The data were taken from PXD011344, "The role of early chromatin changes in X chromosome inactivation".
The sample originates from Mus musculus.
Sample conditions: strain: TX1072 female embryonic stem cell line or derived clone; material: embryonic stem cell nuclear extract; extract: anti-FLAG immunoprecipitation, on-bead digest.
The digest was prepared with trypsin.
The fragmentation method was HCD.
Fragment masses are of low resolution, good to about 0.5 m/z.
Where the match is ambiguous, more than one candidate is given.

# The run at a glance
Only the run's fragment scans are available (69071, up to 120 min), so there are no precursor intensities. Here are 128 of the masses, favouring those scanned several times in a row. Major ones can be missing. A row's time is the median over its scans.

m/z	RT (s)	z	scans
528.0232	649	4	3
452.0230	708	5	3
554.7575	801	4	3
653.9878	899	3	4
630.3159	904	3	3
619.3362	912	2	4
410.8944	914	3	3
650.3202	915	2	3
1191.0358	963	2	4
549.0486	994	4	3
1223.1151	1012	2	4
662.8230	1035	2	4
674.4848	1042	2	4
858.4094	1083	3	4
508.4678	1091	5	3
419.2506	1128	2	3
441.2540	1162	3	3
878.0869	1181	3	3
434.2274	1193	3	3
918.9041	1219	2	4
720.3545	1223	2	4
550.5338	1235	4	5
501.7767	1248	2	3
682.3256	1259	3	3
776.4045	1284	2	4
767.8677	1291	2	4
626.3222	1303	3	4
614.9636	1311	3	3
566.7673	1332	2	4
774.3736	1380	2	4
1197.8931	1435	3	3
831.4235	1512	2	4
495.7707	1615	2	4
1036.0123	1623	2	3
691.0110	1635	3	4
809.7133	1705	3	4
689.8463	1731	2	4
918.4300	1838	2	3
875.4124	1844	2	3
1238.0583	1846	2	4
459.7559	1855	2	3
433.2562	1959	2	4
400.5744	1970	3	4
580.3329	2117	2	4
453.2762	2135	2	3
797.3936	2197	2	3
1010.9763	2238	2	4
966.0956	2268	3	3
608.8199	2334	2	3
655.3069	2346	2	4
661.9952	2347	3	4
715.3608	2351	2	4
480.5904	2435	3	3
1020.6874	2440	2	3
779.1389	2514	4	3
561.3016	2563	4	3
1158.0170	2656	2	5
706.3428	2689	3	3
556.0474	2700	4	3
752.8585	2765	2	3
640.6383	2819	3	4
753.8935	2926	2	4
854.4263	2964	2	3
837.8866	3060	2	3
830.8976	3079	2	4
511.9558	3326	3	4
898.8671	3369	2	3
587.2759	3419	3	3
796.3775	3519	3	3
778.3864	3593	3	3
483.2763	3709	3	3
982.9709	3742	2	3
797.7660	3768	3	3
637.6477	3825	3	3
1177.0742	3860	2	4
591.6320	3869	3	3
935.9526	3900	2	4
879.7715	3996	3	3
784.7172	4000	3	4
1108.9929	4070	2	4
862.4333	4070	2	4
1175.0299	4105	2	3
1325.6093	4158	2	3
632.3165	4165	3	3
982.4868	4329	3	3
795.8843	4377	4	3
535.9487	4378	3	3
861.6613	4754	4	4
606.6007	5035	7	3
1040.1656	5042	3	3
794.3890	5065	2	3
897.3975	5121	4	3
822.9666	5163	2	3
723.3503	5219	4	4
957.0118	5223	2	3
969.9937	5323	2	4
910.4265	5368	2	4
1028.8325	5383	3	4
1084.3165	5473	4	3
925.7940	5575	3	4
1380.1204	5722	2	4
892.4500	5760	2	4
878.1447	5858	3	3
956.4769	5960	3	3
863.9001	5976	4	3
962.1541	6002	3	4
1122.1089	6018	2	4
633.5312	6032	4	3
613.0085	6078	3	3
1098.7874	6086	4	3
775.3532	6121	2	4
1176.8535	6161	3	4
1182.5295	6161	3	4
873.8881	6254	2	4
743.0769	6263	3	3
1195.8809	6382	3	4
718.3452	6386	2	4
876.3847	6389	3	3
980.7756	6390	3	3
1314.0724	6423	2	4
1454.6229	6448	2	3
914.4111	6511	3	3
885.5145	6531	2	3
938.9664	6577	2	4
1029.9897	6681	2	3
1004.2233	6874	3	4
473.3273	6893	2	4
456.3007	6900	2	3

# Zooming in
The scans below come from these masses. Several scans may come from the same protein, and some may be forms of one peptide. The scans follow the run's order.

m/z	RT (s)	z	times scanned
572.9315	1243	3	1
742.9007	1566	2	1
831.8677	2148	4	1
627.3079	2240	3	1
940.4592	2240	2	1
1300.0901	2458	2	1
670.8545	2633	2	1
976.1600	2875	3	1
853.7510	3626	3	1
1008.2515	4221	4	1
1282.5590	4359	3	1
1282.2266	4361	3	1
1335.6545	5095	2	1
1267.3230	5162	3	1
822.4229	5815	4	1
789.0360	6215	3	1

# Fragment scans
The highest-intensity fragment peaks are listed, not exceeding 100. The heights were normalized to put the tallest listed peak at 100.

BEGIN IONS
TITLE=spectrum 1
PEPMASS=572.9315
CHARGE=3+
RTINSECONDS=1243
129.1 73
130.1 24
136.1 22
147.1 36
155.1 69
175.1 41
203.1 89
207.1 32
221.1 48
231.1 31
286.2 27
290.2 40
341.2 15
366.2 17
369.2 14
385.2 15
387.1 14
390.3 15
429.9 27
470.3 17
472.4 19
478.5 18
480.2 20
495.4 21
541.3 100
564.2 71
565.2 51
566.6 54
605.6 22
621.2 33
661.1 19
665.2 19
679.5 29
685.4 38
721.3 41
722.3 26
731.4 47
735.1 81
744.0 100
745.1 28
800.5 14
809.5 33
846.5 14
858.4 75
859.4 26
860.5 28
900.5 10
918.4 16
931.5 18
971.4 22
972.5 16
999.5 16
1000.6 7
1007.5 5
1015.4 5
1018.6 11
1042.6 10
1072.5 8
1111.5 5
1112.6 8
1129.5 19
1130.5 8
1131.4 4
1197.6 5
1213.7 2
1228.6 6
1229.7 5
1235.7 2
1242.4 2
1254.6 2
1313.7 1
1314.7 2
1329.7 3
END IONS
Assignment: VMEEVSAIHTSQDDR
Match probability: 0.99
Other candidates: none found
From: Adenomatous polyposis coli protein (Apc, Q61315)
Assignments: y1 (175.1); a2 (203.1); b2 (231.1); y2 (290.2); y3-H2O (387.1); y7(2+) (429.9); y12(2+) (679.5); y6 (721.3); y13(2+) (744.0); y14-H2O(2+) (800.5); y14(2+) (809.5); y7 (858.4); y8 (971.4); y8 isotope (972.5); y9 (1042.6); y10-H2O (1111.5); y10-NH3 (1112.6); y10 (1129.5); y10 isotope (1130.5); y11 (1228.6); y11 isotope (1229.7)

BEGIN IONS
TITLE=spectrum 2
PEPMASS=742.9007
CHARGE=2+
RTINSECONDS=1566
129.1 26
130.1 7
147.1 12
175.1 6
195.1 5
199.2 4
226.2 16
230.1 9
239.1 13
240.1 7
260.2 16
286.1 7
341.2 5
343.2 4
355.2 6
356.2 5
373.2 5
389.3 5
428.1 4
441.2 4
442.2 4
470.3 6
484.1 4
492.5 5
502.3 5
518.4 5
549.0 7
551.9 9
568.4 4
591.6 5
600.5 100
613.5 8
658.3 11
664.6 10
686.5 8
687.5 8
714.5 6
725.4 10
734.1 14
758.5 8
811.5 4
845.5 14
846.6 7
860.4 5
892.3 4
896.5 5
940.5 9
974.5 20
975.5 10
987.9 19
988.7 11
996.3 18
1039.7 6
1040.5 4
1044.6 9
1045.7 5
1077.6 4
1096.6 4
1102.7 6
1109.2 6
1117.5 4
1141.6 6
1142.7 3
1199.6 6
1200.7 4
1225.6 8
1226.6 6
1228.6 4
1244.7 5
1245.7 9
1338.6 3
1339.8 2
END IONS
Assignment: LGDPKESAGQLELK
Match probability: 0.99
Other candidates: none found
From: UDP-N-acetylglucosamine transferase subunit ALG13 (Alg13, Q9D8C3)
Assignments: y1-H2O (129.1); y1 (147.1); y2 (260.2); b3 (286.1); a4 (355.2); y3 (389.3); y4 (502.3); y10(2+) (551.9); y11(2+) (600.5); y12(2+) (658.3); y13(2+) (686.5); y6 (687.5); precursor-H2O(2+) (734.1); y7 (758.5); y8 (845.5); y8 isotope (846.6); y9 (974.5); y9 isotope (975.5); b11 (1096.6); y10 (1102.7); y11 (1199.6); y11 isotope (1200.7); b12 (1225.6); b12 isotope (1226.6); b13 (1338.6); b13 isotope (1339.8)

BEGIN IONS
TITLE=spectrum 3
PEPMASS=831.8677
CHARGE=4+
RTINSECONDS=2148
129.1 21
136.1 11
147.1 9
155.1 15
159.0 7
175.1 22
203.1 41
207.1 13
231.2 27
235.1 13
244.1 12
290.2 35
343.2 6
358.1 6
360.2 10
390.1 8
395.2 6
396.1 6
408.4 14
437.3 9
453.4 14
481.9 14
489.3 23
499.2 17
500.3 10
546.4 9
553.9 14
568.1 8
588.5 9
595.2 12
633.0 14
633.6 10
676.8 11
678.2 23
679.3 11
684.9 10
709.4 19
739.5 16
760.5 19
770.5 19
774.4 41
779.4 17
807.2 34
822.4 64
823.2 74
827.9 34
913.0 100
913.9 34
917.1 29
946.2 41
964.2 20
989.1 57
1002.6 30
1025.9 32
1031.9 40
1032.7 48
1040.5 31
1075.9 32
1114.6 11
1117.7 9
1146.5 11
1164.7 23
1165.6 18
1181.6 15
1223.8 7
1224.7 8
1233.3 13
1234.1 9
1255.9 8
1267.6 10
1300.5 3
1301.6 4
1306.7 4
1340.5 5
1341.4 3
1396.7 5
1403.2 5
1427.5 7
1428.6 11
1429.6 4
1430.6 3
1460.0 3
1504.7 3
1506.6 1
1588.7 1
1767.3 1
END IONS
Assignment: VMEEVSAIHTSQDDRSSASTTEFHCVADDR isolated at M+1
Match probability: 0.45
Other candidates: VMEEVSAIHTSQ[+0.9840]DDRSSASTTEFHCVADDR, probability 0.30; VMEEVSAIHTSQDDR[+0.9840]SSASTTEFHCVADDR, probability 0.05
From: Adenomatous polyposis coli protein (Apc, Q61315), if the peptide is right
Assignments, taking the likeliest candidate: y1 (175.1); a2 (203.1); b2 (231.2); y2 (290.2); b3-NH3 (343.2); b3 (360.2); y7(2+) (408.4); y8(2+) (481.9); b4 (489.3); b9(2+) (499.2); y9(2+) (546.4); y17(3+) (633.0); y6 (678.2); y6 isotope (679.3); y22(3+) (822.4); y25(3+) (913.0); b25(3+) (917.1); y26(3+) (946.2); y27(3+) (989.1); y28(3+) (1031.9); y29(3+) (1075.9); y21(2+) (1164.7); b22(2+) (1181.6); y22(2+) (1233.3); b13 (1427.5); b27(2+) (1460.0)

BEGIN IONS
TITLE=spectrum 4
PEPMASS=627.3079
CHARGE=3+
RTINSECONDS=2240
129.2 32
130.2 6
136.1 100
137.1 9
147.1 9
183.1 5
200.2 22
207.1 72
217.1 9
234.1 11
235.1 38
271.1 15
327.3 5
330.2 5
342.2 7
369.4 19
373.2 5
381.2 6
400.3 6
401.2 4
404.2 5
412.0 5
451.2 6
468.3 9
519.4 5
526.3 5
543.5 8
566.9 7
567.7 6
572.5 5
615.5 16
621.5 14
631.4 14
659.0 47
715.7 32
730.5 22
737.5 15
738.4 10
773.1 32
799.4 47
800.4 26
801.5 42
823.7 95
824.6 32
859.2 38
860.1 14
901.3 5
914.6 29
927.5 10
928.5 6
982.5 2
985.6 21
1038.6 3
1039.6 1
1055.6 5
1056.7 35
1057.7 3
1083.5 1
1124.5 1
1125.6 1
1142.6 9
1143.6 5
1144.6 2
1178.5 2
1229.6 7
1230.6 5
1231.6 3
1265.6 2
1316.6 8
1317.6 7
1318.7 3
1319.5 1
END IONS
Assignment: YATDISSSQKPSFSFSK
Match probability: 0.99
Other candidates: none found
From: Adenomatous polyposis coli protein (Apc, Q61315)
Assignments: y1-H2O (129.2); imm(Y) (136.1); y1 (147.1); a2 (207.1); b2-H2O or y2-NH3 (217.1); y2 (234.1); b2 (235.1); y3 (381.2); y7(2+) (400.3); b8-H2O(2+) (404.2); y4 (468.3); y9-H2O(2+) (519.4); y5 or y11(2+) (615.5); precursor-H2O(3+) (621.5); y12(2+) (659.0); y13(2+) (715.7); y14(2+) (773.1); y7 (799.4); y7 isotope (800.4); y15(2+) (823.7); y16(2+) (859.2); y8 (927.5); y8 isotope (928.5); y9-NH3 (1038.6); y9-NH3 isotope (1039.6); y9 (1055.6); y10 (1142.6); y10 isotope (1143.6); b11 (1178.5); y11 (1229.6); y11 isotope (1230.6); b12 (1265.6); y12 (1316.6); y12 isotope (1317.6)

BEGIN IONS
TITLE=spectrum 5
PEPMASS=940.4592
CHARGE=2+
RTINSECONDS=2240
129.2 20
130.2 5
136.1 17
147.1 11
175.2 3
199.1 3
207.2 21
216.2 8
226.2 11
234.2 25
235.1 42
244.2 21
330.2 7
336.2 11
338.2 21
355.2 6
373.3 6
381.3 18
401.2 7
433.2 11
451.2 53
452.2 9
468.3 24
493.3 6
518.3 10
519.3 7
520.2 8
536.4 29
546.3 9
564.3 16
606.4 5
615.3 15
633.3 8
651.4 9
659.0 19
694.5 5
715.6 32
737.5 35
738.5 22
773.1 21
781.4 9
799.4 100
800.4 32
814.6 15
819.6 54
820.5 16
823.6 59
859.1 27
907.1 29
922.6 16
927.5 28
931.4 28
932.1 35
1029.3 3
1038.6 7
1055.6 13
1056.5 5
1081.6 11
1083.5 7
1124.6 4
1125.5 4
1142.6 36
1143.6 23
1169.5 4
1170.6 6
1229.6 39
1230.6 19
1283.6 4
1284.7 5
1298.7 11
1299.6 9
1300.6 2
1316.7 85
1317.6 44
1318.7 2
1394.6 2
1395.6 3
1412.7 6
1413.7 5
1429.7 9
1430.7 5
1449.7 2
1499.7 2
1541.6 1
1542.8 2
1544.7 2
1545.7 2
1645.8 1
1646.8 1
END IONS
Same neutral mass as scan 4, in a different charge state and at about the same time. Shared peaks include scan 4's y10, y11, y12, y12(2+), y13(2+), y14(2+), y15(2+) and y16(2+).
Assignment: YATDISSSQKPSFSFSK
Match probability: 0.99
Other candidates: none found
From: Adenomatous polyposis coli protein (Apc, Q61315)
Assignments: y1-H2O (129.2); y1 (147.1); a2 (207.2); y2-H2O (216.2); y2 (234.2); b2 (235.1); b3 (336.2); y3 (381.3); b4-H2O (433.2); b4 (451.2); b4 isotope (452.2); y4 (468.3); b5-H2O (546.3); b5 (564.3); y11-H2O(2+) (606.4); y5 (615.3); b6-H2O or b12(2+) (633.3); b6 (651.4); y12(2+) (659.0); y13(2+) (715.6); y14(2+) (773.1); y7-H2O (781.4); y7 (799.4); y7 isotope (800.4); y15-H2O(2+) (814.6); y15(2+) (823.6); y16(2+) (859.1); y8 (927.5); precursor-H2O(2+) (931.4); y9-NH3 (1038.6); y9 (1055.6); y9 isotope (1056.5); b10 (1081.6); y10-H2O (1124.6); y10 (1142.6); y10 isotope (1143.6); y11 (1229.6); y11 isotope (1230.6); y12-H2O (1298.7); y12 (1316.7); y12 isotope (1317.6); b13-H2O (1394.6); b13-NH3 (1395.6); y13 (1429.7); y13 isotope (1430.7); b14 (1499.7); y14 (1544.7); y14 isotope (1545.7); y15 (1645.8); b15 (1646.8)

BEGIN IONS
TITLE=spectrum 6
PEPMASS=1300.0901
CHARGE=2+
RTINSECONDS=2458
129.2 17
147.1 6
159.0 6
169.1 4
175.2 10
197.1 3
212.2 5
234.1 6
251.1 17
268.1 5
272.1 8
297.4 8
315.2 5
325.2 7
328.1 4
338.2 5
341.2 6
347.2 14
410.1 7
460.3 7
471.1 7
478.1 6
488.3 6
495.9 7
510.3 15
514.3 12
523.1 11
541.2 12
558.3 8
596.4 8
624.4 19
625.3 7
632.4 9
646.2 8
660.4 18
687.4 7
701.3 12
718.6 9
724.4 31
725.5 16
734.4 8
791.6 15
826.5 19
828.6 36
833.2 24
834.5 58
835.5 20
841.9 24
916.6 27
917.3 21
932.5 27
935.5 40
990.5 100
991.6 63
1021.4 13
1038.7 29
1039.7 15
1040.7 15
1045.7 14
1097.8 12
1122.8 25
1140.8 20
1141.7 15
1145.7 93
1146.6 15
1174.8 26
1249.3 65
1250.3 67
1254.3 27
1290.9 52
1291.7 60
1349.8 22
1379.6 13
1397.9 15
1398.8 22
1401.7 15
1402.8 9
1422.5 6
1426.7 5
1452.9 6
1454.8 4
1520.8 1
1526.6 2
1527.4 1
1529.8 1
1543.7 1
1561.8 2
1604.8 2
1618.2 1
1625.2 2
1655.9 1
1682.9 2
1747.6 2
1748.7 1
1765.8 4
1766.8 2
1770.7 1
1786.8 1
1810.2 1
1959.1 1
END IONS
Assignment: IHSANHMDDNDGELDTPINYSLK
Match probability: 0.99
Other candidates: none found
From: Adenomatous polyposis coli protein (Apc, Q61315)
Assignments: y1-H2O (129.2); y1 (147.1); b2 (251.1); b3 (338.2); y3 (347.2); y4 (510.3); y5 (624.4); y5 isotope (625.3); a6 (632.4); b6 (660.4); y7 (834.5); y7 isotope (835.5); y8 (935.5); b9 (1021.4); b19(2+) (1045.7); y10-H2O (1145.7); precursor-H2O(2+) (1290.9); y12 (1349.8); y14-NH3 (1561.8); b16 (1765.8); b16 isotope (1766.8)

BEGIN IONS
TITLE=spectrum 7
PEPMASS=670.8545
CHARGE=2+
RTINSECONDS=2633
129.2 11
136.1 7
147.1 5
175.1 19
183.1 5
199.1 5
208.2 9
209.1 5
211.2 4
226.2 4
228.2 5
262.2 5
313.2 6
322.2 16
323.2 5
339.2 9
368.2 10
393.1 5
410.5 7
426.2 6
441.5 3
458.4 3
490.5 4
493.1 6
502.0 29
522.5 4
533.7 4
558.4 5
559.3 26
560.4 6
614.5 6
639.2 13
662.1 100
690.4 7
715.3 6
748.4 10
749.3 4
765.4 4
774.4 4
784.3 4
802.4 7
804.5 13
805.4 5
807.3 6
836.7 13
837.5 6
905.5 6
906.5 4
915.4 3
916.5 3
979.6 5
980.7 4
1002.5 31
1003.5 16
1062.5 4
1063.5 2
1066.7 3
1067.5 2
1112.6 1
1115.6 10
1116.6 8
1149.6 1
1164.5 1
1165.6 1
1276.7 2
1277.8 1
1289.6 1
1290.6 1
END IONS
Assignment: QPLPTNMPSISR
Match probability: 0.99
Other candidates: none found
From: Adenomatous polyposis coli protein (Apc, Q61315)
Assignments: y1 (175.1); b2-H2O (208.2); b2 (226.2); y2 (262.2); b3-NH3 (322.2); b3 (339.2); y9(2+) (502.0); y10(2+) (558.4); y5 (559.3); y5 isotope (560.4); precursor-H2O(2+) (662.1); y6 (690.4); b7-NH3 (765.4); y7 (804.5); y7 isotope (805.4); y8 (905.5); y8 isotope (906.5); y9 (1002.5); y9 isotope (1003.5); b10-NH3 (1062.5); b10-NH3 isotope (1063.5); y10 (1115.6); y10 isotope (1116.6); b11-NH3 (1149.6)

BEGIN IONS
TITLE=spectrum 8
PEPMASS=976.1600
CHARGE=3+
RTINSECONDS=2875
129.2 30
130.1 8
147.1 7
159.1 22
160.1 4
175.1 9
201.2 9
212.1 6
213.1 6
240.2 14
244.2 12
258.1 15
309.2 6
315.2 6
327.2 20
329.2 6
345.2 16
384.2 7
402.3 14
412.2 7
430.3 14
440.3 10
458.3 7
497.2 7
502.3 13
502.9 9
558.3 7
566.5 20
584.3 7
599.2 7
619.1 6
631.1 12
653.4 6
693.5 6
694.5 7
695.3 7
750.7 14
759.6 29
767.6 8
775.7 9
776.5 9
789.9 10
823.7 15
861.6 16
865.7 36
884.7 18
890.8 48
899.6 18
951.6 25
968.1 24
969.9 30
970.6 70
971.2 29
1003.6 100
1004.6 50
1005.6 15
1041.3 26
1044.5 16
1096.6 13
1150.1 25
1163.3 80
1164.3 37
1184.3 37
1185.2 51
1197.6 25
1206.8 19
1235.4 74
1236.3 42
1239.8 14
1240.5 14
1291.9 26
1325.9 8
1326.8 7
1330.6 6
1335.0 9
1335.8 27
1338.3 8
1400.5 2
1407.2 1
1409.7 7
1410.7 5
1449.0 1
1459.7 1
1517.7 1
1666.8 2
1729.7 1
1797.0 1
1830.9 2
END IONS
Assignment: SGISLGSPFHLTPDQEEKPFTSNKGPR
Match probability: 0.99
Other candidates: none found
From: Adenomatous polyposis coli protein (Apc, Q61315)
Assignments: y1 (175.1); b3-H2O (240.2); b3 (258.1); b4-H2O (327.2); y3 (329.2); b4 (345.2); a5 (430.3); b5-H2O or y4-NH3 (440.3); b5 (458.3); b6-H2O (497.2); y9(2+) (502.3); y10(2+) (566.5); b7-H2O (584.3); b12(2+) (599.2); y11(2+) (631.1); y18(3+) (694.5); y13(2+) or y7 (759.6); y23(3+) (861.6); y15(2+) (865.7); y24(3+) (890.8); precursor-H2O(3+) (970.6); y9 (1003.6); y9 isotope (1004.6); y18(2+) (1041.3); b11 (1096.6); y20(2+) (1163.3); b12 (1197.6); y21(2+) (1206.8); y22(2+) (1235.4); y23(2+) (1291.9); y24(2+) (1335.0); b14 (1409.7); b14 isotope (1410.7); y13 (1517.7); b16 (1666.8); y16 (1830.9)

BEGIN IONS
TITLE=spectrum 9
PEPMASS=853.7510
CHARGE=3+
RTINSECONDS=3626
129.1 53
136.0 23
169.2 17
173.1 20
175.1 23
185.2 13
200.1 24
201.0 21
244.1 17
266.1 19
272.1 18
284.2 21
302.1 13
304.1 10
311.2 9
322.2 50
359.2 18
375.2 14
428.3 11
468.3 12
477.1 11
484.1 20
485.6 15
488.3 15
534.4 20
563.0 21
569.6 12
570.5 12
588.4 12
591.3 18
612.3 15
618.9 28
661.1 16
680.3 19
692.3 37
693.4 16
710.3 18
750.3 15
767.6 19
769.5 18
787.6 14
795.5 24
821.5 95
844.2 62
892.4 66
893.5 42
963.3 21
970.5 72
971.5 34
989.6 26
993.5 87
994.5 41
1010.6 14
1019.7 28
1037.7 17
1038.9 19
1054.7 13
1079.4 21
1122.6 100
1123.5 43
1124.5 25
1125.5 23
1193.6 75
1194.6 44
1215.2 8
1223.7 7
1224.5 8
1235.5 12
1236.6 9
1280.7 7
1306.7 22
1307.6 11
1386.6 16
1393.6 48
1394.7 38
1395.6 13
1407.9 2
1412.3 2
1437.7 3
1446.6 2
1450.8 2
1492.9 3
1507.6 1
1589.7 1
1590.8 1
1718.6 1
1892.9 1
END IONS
Assignment: GTEAKPGQSNPVSIAETAETCIAER
Match probability: 0.99
Other candidates: none found
From: Adenomatous polyposis coli protein (Apc, Q61315)
Assignments: y1 (175.1); b5(2+) (244.1); y2 (304.1); b4 (359.2); y3 (375.2); y4 (488.3); b11(2+) (534.4); y5 (591.3); y6 (692.3); y6 isotope (693.4); b8 (769.5); y15(2+) (795.5); y7 (821.5); y8 (892.4); y8 isotope (893.5); b10 (970.5); b10 isotope (971.5); y9 (993.5); y9 isotope (994.5); y10 (1122.6); y10 isotope (1123.5); y11 (1193.6); y11 isotope (1194.6); y12 (1306.7); y12 isotope (1307.6); y13 (1393.6); y13 isotope (1394.7); b15 (1437.7); y14 (1492.9)

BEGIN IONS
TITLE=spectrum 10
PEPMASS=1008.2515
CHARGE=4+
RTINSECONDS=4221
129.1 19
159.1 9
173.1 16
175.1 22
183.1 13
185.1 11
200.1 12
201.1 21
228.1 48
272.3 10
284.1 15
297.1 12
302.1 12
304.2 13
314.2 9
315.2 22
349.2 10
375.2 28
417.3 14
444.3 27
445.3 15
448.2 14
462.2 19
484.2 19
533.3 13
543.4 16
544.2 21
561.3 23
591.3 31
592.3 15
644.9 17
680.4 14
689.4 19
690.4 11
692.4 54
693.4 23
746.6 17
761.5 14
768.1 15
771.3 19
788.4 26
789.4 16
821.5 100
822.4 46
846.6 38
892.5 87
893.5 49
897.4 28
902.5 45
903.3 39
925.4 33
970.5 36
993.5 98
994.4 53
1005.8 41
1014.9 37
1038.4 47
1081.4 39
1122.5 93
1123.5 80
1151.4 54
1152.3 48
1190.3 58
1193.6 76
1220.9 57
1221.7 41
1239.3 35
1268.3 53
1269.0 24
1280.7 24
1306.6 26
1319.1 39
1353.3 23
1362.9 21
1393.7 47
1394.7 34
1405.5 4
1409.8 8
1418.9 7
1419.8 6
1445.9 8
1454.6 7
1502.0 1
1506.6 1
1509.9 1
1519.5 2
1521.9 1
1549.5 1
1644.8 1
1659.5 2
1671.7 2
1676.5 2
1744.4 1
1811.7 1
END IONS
Assignment: LNSFVQVEAPEQKGTEAKPGQSNPVSIAETAETCIAER isolated at M+1
Match probability: 0.40
Other candidates: LNSFVQVEAPEQKGTEAKPGQSN[+0.9840]PVSIAETAETCIAER, probability 0.20; LNSFVQVEAPEQKGTEAKPGQ[+0.9840]SNPVSIAETAETCIAER, probability 0.15; LNSFVQVEAPEQ[+0.9840]KGTEAKPGQSNPVSIAETAETCIAER, probability 0.05
From: Adenomatous polyposis coli protein (Apc, Q61315)
Assignments, taking the likeliest candidate: y1 (175.1); a2 (200.1); b2 (228.1); b3-H2O (297.1); y2 (304.2); b3 (315.2); y3 (375.2); b4-H2O (444.3); b4 (462.2); b5-H2O or b10(2+) (543.4); b5-NH3 (544.2); b5 (561.3); y5 (591.3); y5 isotope (592.3); b6 (689.4); b6 isotope (690.4); y6 (692.4); y6 isotope (693.4); b7-NH3 (771.3); b7 (788.4); b7 isotope (789.4); y7 (821.5); y7 isotope (822.4); b24(3+) (846.6); y8 (892.5); y8 isotope (893.5); y9 (993.5); y9 isotope (994.4); y29(3+) (1014.9); y30(3+) (1038.4); y31(3+) (1081.4); y10 (1122.5); y10 isotope (1123.5); y34(3+) (1190.3); y11 (1193.6); b23(2+) (1220.9); y35(3+) (1239.3); y36(3+) (1268.3); b24(2+) (1269.0); y12 (1306.6); b25(2+) (1319.1); b26-H2O(2+) (1353.3); y13 (1393.7); y13 isotope (1394.7); b27-H2O(2+) (1409.8); b27(2+) (1418.9); b28(2+) (1454.6)

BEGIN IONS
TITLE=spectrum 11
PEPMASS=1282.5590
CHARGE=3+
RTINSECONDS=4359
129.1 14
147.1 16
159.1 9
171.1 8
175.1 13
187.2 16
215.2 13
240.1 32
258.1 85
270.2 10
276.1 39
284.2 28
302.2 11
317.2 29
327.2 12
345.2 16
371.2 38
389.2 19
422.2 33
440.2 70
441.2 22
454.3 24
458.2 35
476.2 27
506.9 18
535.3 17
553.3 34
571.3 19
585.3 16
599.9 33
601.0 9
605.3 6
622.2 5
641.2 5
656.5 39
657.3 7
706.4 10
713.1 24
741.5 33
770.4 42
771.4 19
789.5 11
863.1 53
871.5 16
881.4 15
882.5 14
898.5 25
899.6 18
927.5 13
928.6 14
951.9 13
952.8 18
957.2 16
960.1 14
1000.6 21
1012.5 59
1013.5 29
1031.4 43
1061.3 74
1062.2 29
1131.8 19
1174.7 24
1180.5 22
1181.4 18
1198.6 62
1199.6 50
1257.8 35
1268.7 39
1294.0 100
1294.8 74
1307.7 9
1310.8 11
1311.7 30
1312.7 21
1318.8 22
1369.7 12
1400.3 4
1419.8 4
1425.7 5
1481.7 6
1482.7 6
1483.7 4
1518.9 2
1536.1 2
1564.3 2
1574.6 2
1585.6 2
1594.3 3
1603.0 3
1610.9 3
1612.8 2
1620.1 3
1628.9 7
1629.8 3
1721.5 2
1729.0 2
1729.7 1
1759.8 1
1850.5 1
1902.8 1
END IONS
Assignment: SSTLSLCCGGSNTNSSSSSSSGN[-17.0265]M[+15.9949]EGLLWNQGQMHGLK
Match probability: 0.35
Other candidates: SSTLSLCCGGSNTN[-17.0265]SSSSSSSGNM[+15.9949]EGLLWNQGQMHGLK, probability 0.20; SSTLSLCCGGSN[-17.0265]TNSSSSSSSGNM[+15.9949]EGLLWNQGQMHGLK, probability 0.15
The site of the modification is ambiguous.
From: Ribosomal biogenesis protein LAS1L (Las1l, A2BE28), if the peptide is right
Assignments, taking the likeliest candidate: y1-H2O (129.1); y1 (147.1); imm(W) (159.1); b2 (175.1); b3-H2O (258.1); b3 (276.1); y3 (317.2); b4-H2O (371.2); b4 (389.2); y4 (454.3); b5-H2O (458.2); b5 (476.2); y9(2+) (506.9); b6-H2O (571.3); y5 (585.3); y10(2+) (599.9); y11(2+) (656.5); y12(2+) (713.1); y13(2+) (741.5); y7 (770.4); y7 isotope (771.4); y8 (898.5); y8 isotope (899.6); y9 (1012.5); y9 isotope (1013.5); y10 (1198.6); y10 isotope (1199.6); y11 (1311.7); y11 isotope (1312.7); y27(2+) (1425.7); y14 (1610.9); y32-H2O(2+) (1620.1)

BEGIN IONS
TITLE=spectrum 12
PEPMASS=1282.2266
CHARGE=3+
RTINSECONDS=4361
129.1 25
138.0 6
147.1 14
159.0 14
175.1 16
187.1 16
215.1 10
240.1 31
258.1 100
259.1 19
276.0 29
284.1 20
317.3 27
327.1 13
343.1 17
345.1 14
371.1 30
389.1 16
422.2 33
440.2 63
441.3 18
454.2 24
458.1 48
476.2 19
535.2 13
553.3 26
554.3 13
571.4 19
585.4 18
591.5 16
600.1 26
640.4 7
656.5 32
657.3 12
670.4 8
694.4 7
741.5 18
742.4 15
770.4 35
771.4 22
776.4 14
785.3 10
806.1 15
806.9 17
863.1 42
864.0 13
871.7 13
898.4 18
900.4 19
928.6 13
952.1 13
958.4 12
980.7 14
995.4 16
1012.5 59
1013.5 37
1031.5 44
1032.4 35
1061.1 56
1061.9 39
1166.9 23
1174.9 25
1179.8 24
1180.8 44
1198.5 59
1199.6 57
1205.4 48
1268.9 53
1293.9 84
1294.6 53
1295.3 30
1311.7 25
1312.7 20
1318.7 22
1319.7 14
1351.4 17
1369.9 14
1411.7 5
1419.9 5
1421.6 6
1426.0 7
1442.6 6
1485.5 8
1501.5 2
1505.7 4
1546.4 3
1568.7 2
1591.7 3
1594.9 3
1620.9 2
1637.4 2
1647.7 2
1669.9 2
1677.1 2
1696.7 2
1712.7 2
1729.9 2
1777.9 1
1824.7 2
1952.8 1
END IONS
Assignment: no peptide assigned

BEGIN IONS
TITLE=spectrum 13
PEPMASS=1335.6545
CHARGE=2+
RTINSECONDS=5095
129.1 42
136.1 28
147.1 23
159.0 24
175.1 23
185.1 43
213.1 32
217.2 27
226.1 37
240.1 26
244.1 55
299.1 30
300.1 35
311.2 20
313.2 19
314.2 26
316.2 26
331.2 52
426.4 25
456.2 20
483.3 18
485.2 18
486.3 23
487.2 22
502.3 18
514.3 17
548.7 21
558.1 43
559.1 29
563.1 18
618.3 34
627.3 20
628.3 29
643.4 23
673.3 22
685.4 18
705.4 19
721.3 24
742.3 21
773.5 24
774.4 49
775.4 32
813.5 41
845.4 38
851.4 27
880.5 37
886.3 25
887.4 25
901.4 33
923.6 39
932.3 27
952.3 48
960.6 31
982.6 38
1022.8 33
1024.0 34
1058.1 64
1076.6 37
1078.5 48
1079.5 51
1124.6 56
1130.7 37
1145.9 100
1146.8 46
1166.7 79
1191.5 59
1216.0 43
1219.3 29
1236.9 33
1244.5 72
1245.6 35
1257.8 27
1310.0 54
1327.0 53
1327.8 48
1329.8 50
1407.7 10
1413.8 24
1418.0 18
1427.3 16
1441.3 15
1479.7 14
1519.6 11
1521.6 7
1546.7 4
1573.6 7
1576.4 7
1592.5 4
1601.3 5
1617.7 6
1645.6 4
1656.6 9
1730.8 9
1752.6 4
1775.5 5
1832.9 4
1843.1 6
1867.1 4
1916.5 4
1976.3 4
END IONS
Assignment: ALEAELDAQHLSETFDNIDNLSPK
Match probability: 0.99
Other candidates: none found
From: Adenomatous polyposis coli protein (Apc, Q61315)
Assignments: y1-H2O (129.1); y1 (147.1); b2 (185.1); y2-H2O (226.1); y2 (244.1); y3-H2O (313.2); b3 (314.2); y3 (331.2); y4-H2O (426.4); a5 (486.3); b5 (514.3); y5 (558.1); b6 (627.3); y6 (673.3); b7 (742.3); b8 (813.5); b16(2+) (886.3); b9-H2O (923.6); y18(2+) (1022.8); b10 (1078.5); b11 (1191.5); precursor-H2O(2+) (1327.0); b13 (1407.7); y13 (1479.7); y14 (1592.5); b16-H2O (1752.6)

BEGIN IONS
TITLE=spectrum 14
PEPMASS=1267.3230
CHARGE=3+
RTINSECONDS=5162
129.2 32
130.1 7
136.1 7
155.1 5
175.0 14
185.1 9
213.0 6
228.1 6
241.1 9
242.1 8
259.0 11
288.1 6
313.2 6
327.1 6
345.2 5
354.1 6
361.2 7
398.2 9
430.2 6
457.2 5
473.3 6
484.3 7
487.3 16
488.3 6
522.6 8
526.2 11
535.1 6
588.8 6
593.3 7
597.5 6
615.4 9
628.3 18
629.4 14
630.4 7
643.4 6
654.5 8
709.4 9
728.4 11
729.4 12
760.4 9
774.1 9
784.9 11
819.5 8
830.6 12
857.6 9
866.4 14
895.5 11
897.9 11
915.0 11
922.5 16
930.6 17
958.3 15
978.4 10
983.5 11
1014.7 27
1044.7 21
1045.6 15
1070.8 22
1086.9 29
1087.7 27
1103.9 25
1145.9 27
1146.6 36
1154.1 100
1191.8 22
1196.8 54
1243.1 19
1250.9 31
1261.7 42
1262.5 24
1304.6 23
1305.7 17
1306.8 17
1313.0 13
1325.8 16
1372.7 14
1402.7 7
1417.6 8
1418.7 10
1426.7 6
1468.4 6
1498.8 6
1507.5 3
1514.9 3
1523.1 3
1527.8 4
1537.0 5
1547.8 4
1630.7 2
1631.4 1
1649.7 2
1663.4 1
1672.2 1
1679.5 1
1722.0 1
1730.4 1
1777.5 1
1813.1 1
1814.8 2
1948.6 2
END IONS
Assignment: IVKPN[+0.9840]GEKPDEFESGISQALLELEMNSDLKAQLR
Match probability: 0.45
Other candidates: IVKPNGEKPDEFESGISQALLELEMNSDLKAQLR isolated at M+1, probability 0.15; IVKPNGEKPDEFESGISQ[+0.9840]ALLELEMNSDLKAQLR, probability 0.05
From: Small ribosomal subunit protein eS7 (Rps7, P62082), if the peptide is right
Assignments, taking the likeliest candidate: y1 (175.0); a2 (185.1); b2 (213.0); y2 (288.1); a3 (313.2); y3-H2O (398.2); y4 (487.3); y4 isotope (488.3); b6-NH3 (593.3); y5-H2O (597.5); y5 (615.4); y12(2+) (709.4); y6 (728.4); y13(2+) (774.1); y14(2+) (830.6); b17(2+) (915.0); y16(2+) (922.5); y8 (930.6); b19(2+) (1014.7); y9 (1044.7); y9 isotope (1045.6); y19(2+) (1086.9); y31(3+) (1154.1); y32(3+) (1196.8); precursor-H2O(3+) (1261.7); y11 (1304.6); y11 isotope (1305.7); y12 (1417.6); y25(2+) (1418.7); b26-H2O(2+) (1426.7); b28-H2O(2+) (1527.8); b28(2+) (1537.0)

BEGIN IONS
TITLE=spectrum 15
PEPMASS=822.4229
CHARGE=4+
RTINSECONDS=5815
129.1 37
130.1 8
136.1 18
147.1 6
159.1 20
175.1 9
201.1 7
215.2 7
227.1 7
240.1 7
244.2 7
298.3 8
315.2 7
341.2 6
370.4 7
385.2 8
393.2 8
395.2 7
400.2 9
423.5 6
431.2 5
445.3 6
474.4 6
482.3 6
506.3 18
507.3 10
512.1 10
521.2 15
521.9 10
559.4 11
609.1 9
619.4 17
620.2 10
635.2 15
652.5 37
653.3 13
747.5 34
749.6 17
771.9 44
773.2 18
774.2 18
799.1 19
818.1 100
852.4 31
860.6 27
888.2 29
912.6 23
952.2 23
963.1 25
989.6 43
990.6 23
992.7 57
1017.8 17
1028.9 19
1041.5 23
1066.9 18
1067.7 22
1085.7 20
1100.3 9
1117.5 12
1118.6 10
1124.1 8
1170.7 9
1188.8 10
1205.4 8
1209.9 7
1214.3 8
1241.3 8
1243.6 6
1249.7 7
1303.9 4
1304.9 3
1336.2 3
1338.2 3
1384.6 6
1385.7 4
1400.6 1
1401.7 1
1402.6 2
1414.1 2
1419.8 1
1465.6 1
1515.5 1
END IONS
Assignment: QAQREDALELTEKLDQDWKEIQILMSR
Match probability: 0.99
Other candidates: none found
From: Nucleolar protein 14 (Nop14, Q8R3N1)
Assignments: imm(W) (159.1); y1 (175.1); y2-H2O (244.2); y3 (393.2); b7(2+) (400.2); y4 (506.3); b9(2+) (521.2); y9(2+) (559.4); y5 (619.4); y15(3+) (635.2); y10(2+) (652.5); y6 (747.5); y18(3+) (749.6); y12(2+) (774.2); precursor-H2O(4+) (818.1); y7 (860.6); y14(2+) (888.2); b8 (912.6); y15(2+) (952.2); y8 (989.6); y8 isotope (990.6); b17(2+) (992.7); b9 (1041.5); y17(2+) (1066.9); b18(2+) (1085.7); y9 (1117.5); y9 isotope (1118.6); y18(2+) (1124.1); b20(2+) (1214.3); y10 (1303.9); y10 isotope (1304.9); b12 (1384.6); b12 isotope (1385.7)

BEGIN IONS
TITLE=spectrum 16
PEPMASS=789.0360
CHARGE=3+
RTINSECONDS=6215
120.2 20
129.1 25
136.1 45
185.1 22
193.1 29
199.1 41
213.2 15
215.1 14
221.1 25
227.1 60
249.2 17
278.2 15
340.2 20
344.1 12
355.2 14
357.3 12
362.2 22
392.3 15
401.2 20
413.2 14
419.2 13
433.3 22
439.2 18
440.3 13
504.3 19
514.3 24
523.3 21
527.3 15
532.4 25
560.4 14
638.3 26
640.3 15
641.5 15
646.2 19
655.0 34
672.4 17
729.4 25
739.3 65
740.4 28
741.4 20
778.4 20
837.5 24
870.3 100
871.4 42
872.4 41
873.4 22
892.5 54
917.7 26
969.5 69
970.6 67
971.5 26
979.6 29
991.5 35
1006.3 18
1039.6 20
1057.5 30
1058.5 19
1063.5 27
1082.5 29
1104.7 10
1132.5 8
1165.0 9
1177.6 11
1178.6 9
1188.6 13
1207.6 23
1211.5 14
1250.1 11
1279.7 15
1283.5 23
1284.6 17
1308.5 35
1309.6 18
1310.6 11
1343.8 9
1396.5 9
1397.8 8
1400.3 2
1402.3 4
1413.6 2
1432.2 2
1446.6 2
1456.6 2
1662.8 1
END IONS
Assignment: GYPTITGGYFPEIVMTDMNMK
Match probability: 0.99
Other candidates: none found
From: UDP-N-acetylglucosamine transferase subunit ALG13 (Alg13, Q9D8C3)
Assignments: imm(F) (120.2); y1-H2O (129.1); imm(Y) (136.1); a2 (193.1); b2 (221.1); y2 (278.2); y3 (392.3); b4-H2O (401.2); b4 (419.2); a5 (504.3); b5-H2O (514.3); y4 (523.3); b5 (532.4); y5 (638.3); y11(2+) (655.0); b7-H2O (672.4); b8-H2O (729.4); y6 (739.3); y6 isotope (740.4); y7 (870.3); y7 isotope (871.4); b9-H2O (892.5); y16(2+) (917.7); y8 (969.5); b10 (1057.5); b10 isotope (1058.5); y9 (1082.5); y10 (1211.5); b12 (1283.5); b12 isotope (1284.6); y11 (1308.5); y11 isotope (1309.6)

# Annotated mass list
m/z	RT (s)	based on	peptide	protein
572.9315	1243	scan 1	VMEEVSAIHTSQDDR	Apc
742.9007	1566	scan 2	LGDPKESAGQLELK	Alg13
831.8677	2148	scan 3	VMEEVSAIHTSQDDRSSASTTEFHCVADDR isolated at M+1 (only a guess)	Apc, if the peptide is right
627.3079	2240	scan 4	YATDISSSQKPSFSFSK	Apc
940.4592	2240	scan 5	YATDISSSQKPSFSFSK	Apc
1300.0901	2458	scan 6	IHSANHMDDNDGELDTPINYSLK	Apc
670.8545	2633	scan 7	QPLPTNMPSISR	Apc
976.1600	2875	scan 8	SGISLGSPFHLTPDQEEKPFTSNKGPR	Apc
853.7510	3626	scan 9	GTEAKPGQSNPVSIAETAETCIAER	Apc
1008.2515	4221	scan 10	LNSFVQVEAPEQKGTEAKPGQSNPVSIAETAETCIAER isolated at M+1 (modification uncertain)	Apc
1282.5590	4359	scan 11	SSTLSLCCGGSNTNSSSSSSSGN[-17.0265]M[+15.9949]EGLLWNQGQMHGLK (only a guess)	Las1l, if the peptide is right
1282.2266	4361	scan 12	unlabelled	-
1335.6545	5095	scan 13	ALEAELDAQHLSETFDNIDNLSPK	Apc
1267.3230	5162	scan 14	IVKPN[+0.9840]GEKPDEFESGISQALLELEMNSDLKAQLR (only a guess)	Rps7, if the peptide is right
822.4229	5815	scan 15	QAQREDALELTEKLDQDWKEIQILMSR	Nop14
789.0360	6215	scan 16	GYPTITGGYFPEIVMTDMNMK	Alg13

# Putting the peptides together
- Scans 1, 4, 5, 6, 7, 8, 9, 10 and 13: 8 peptides of Adenomatous polyposis coli protein (Apc, Q61315). These scans cover residues 757-780, 888-902, 1006-1028, 1182-1198, 2140-2166, 2215-2226 and 2724-2761 of its 2845 residues. Scan 3 may belong here too.
- Scans 2 and 16: 2 peptides of UDP-N-acetylglucosamine transferase subunit ALG13 (Alg13, Q9D8C3). These scans cover residues 285-298 and 558-578 of its 1166 residues.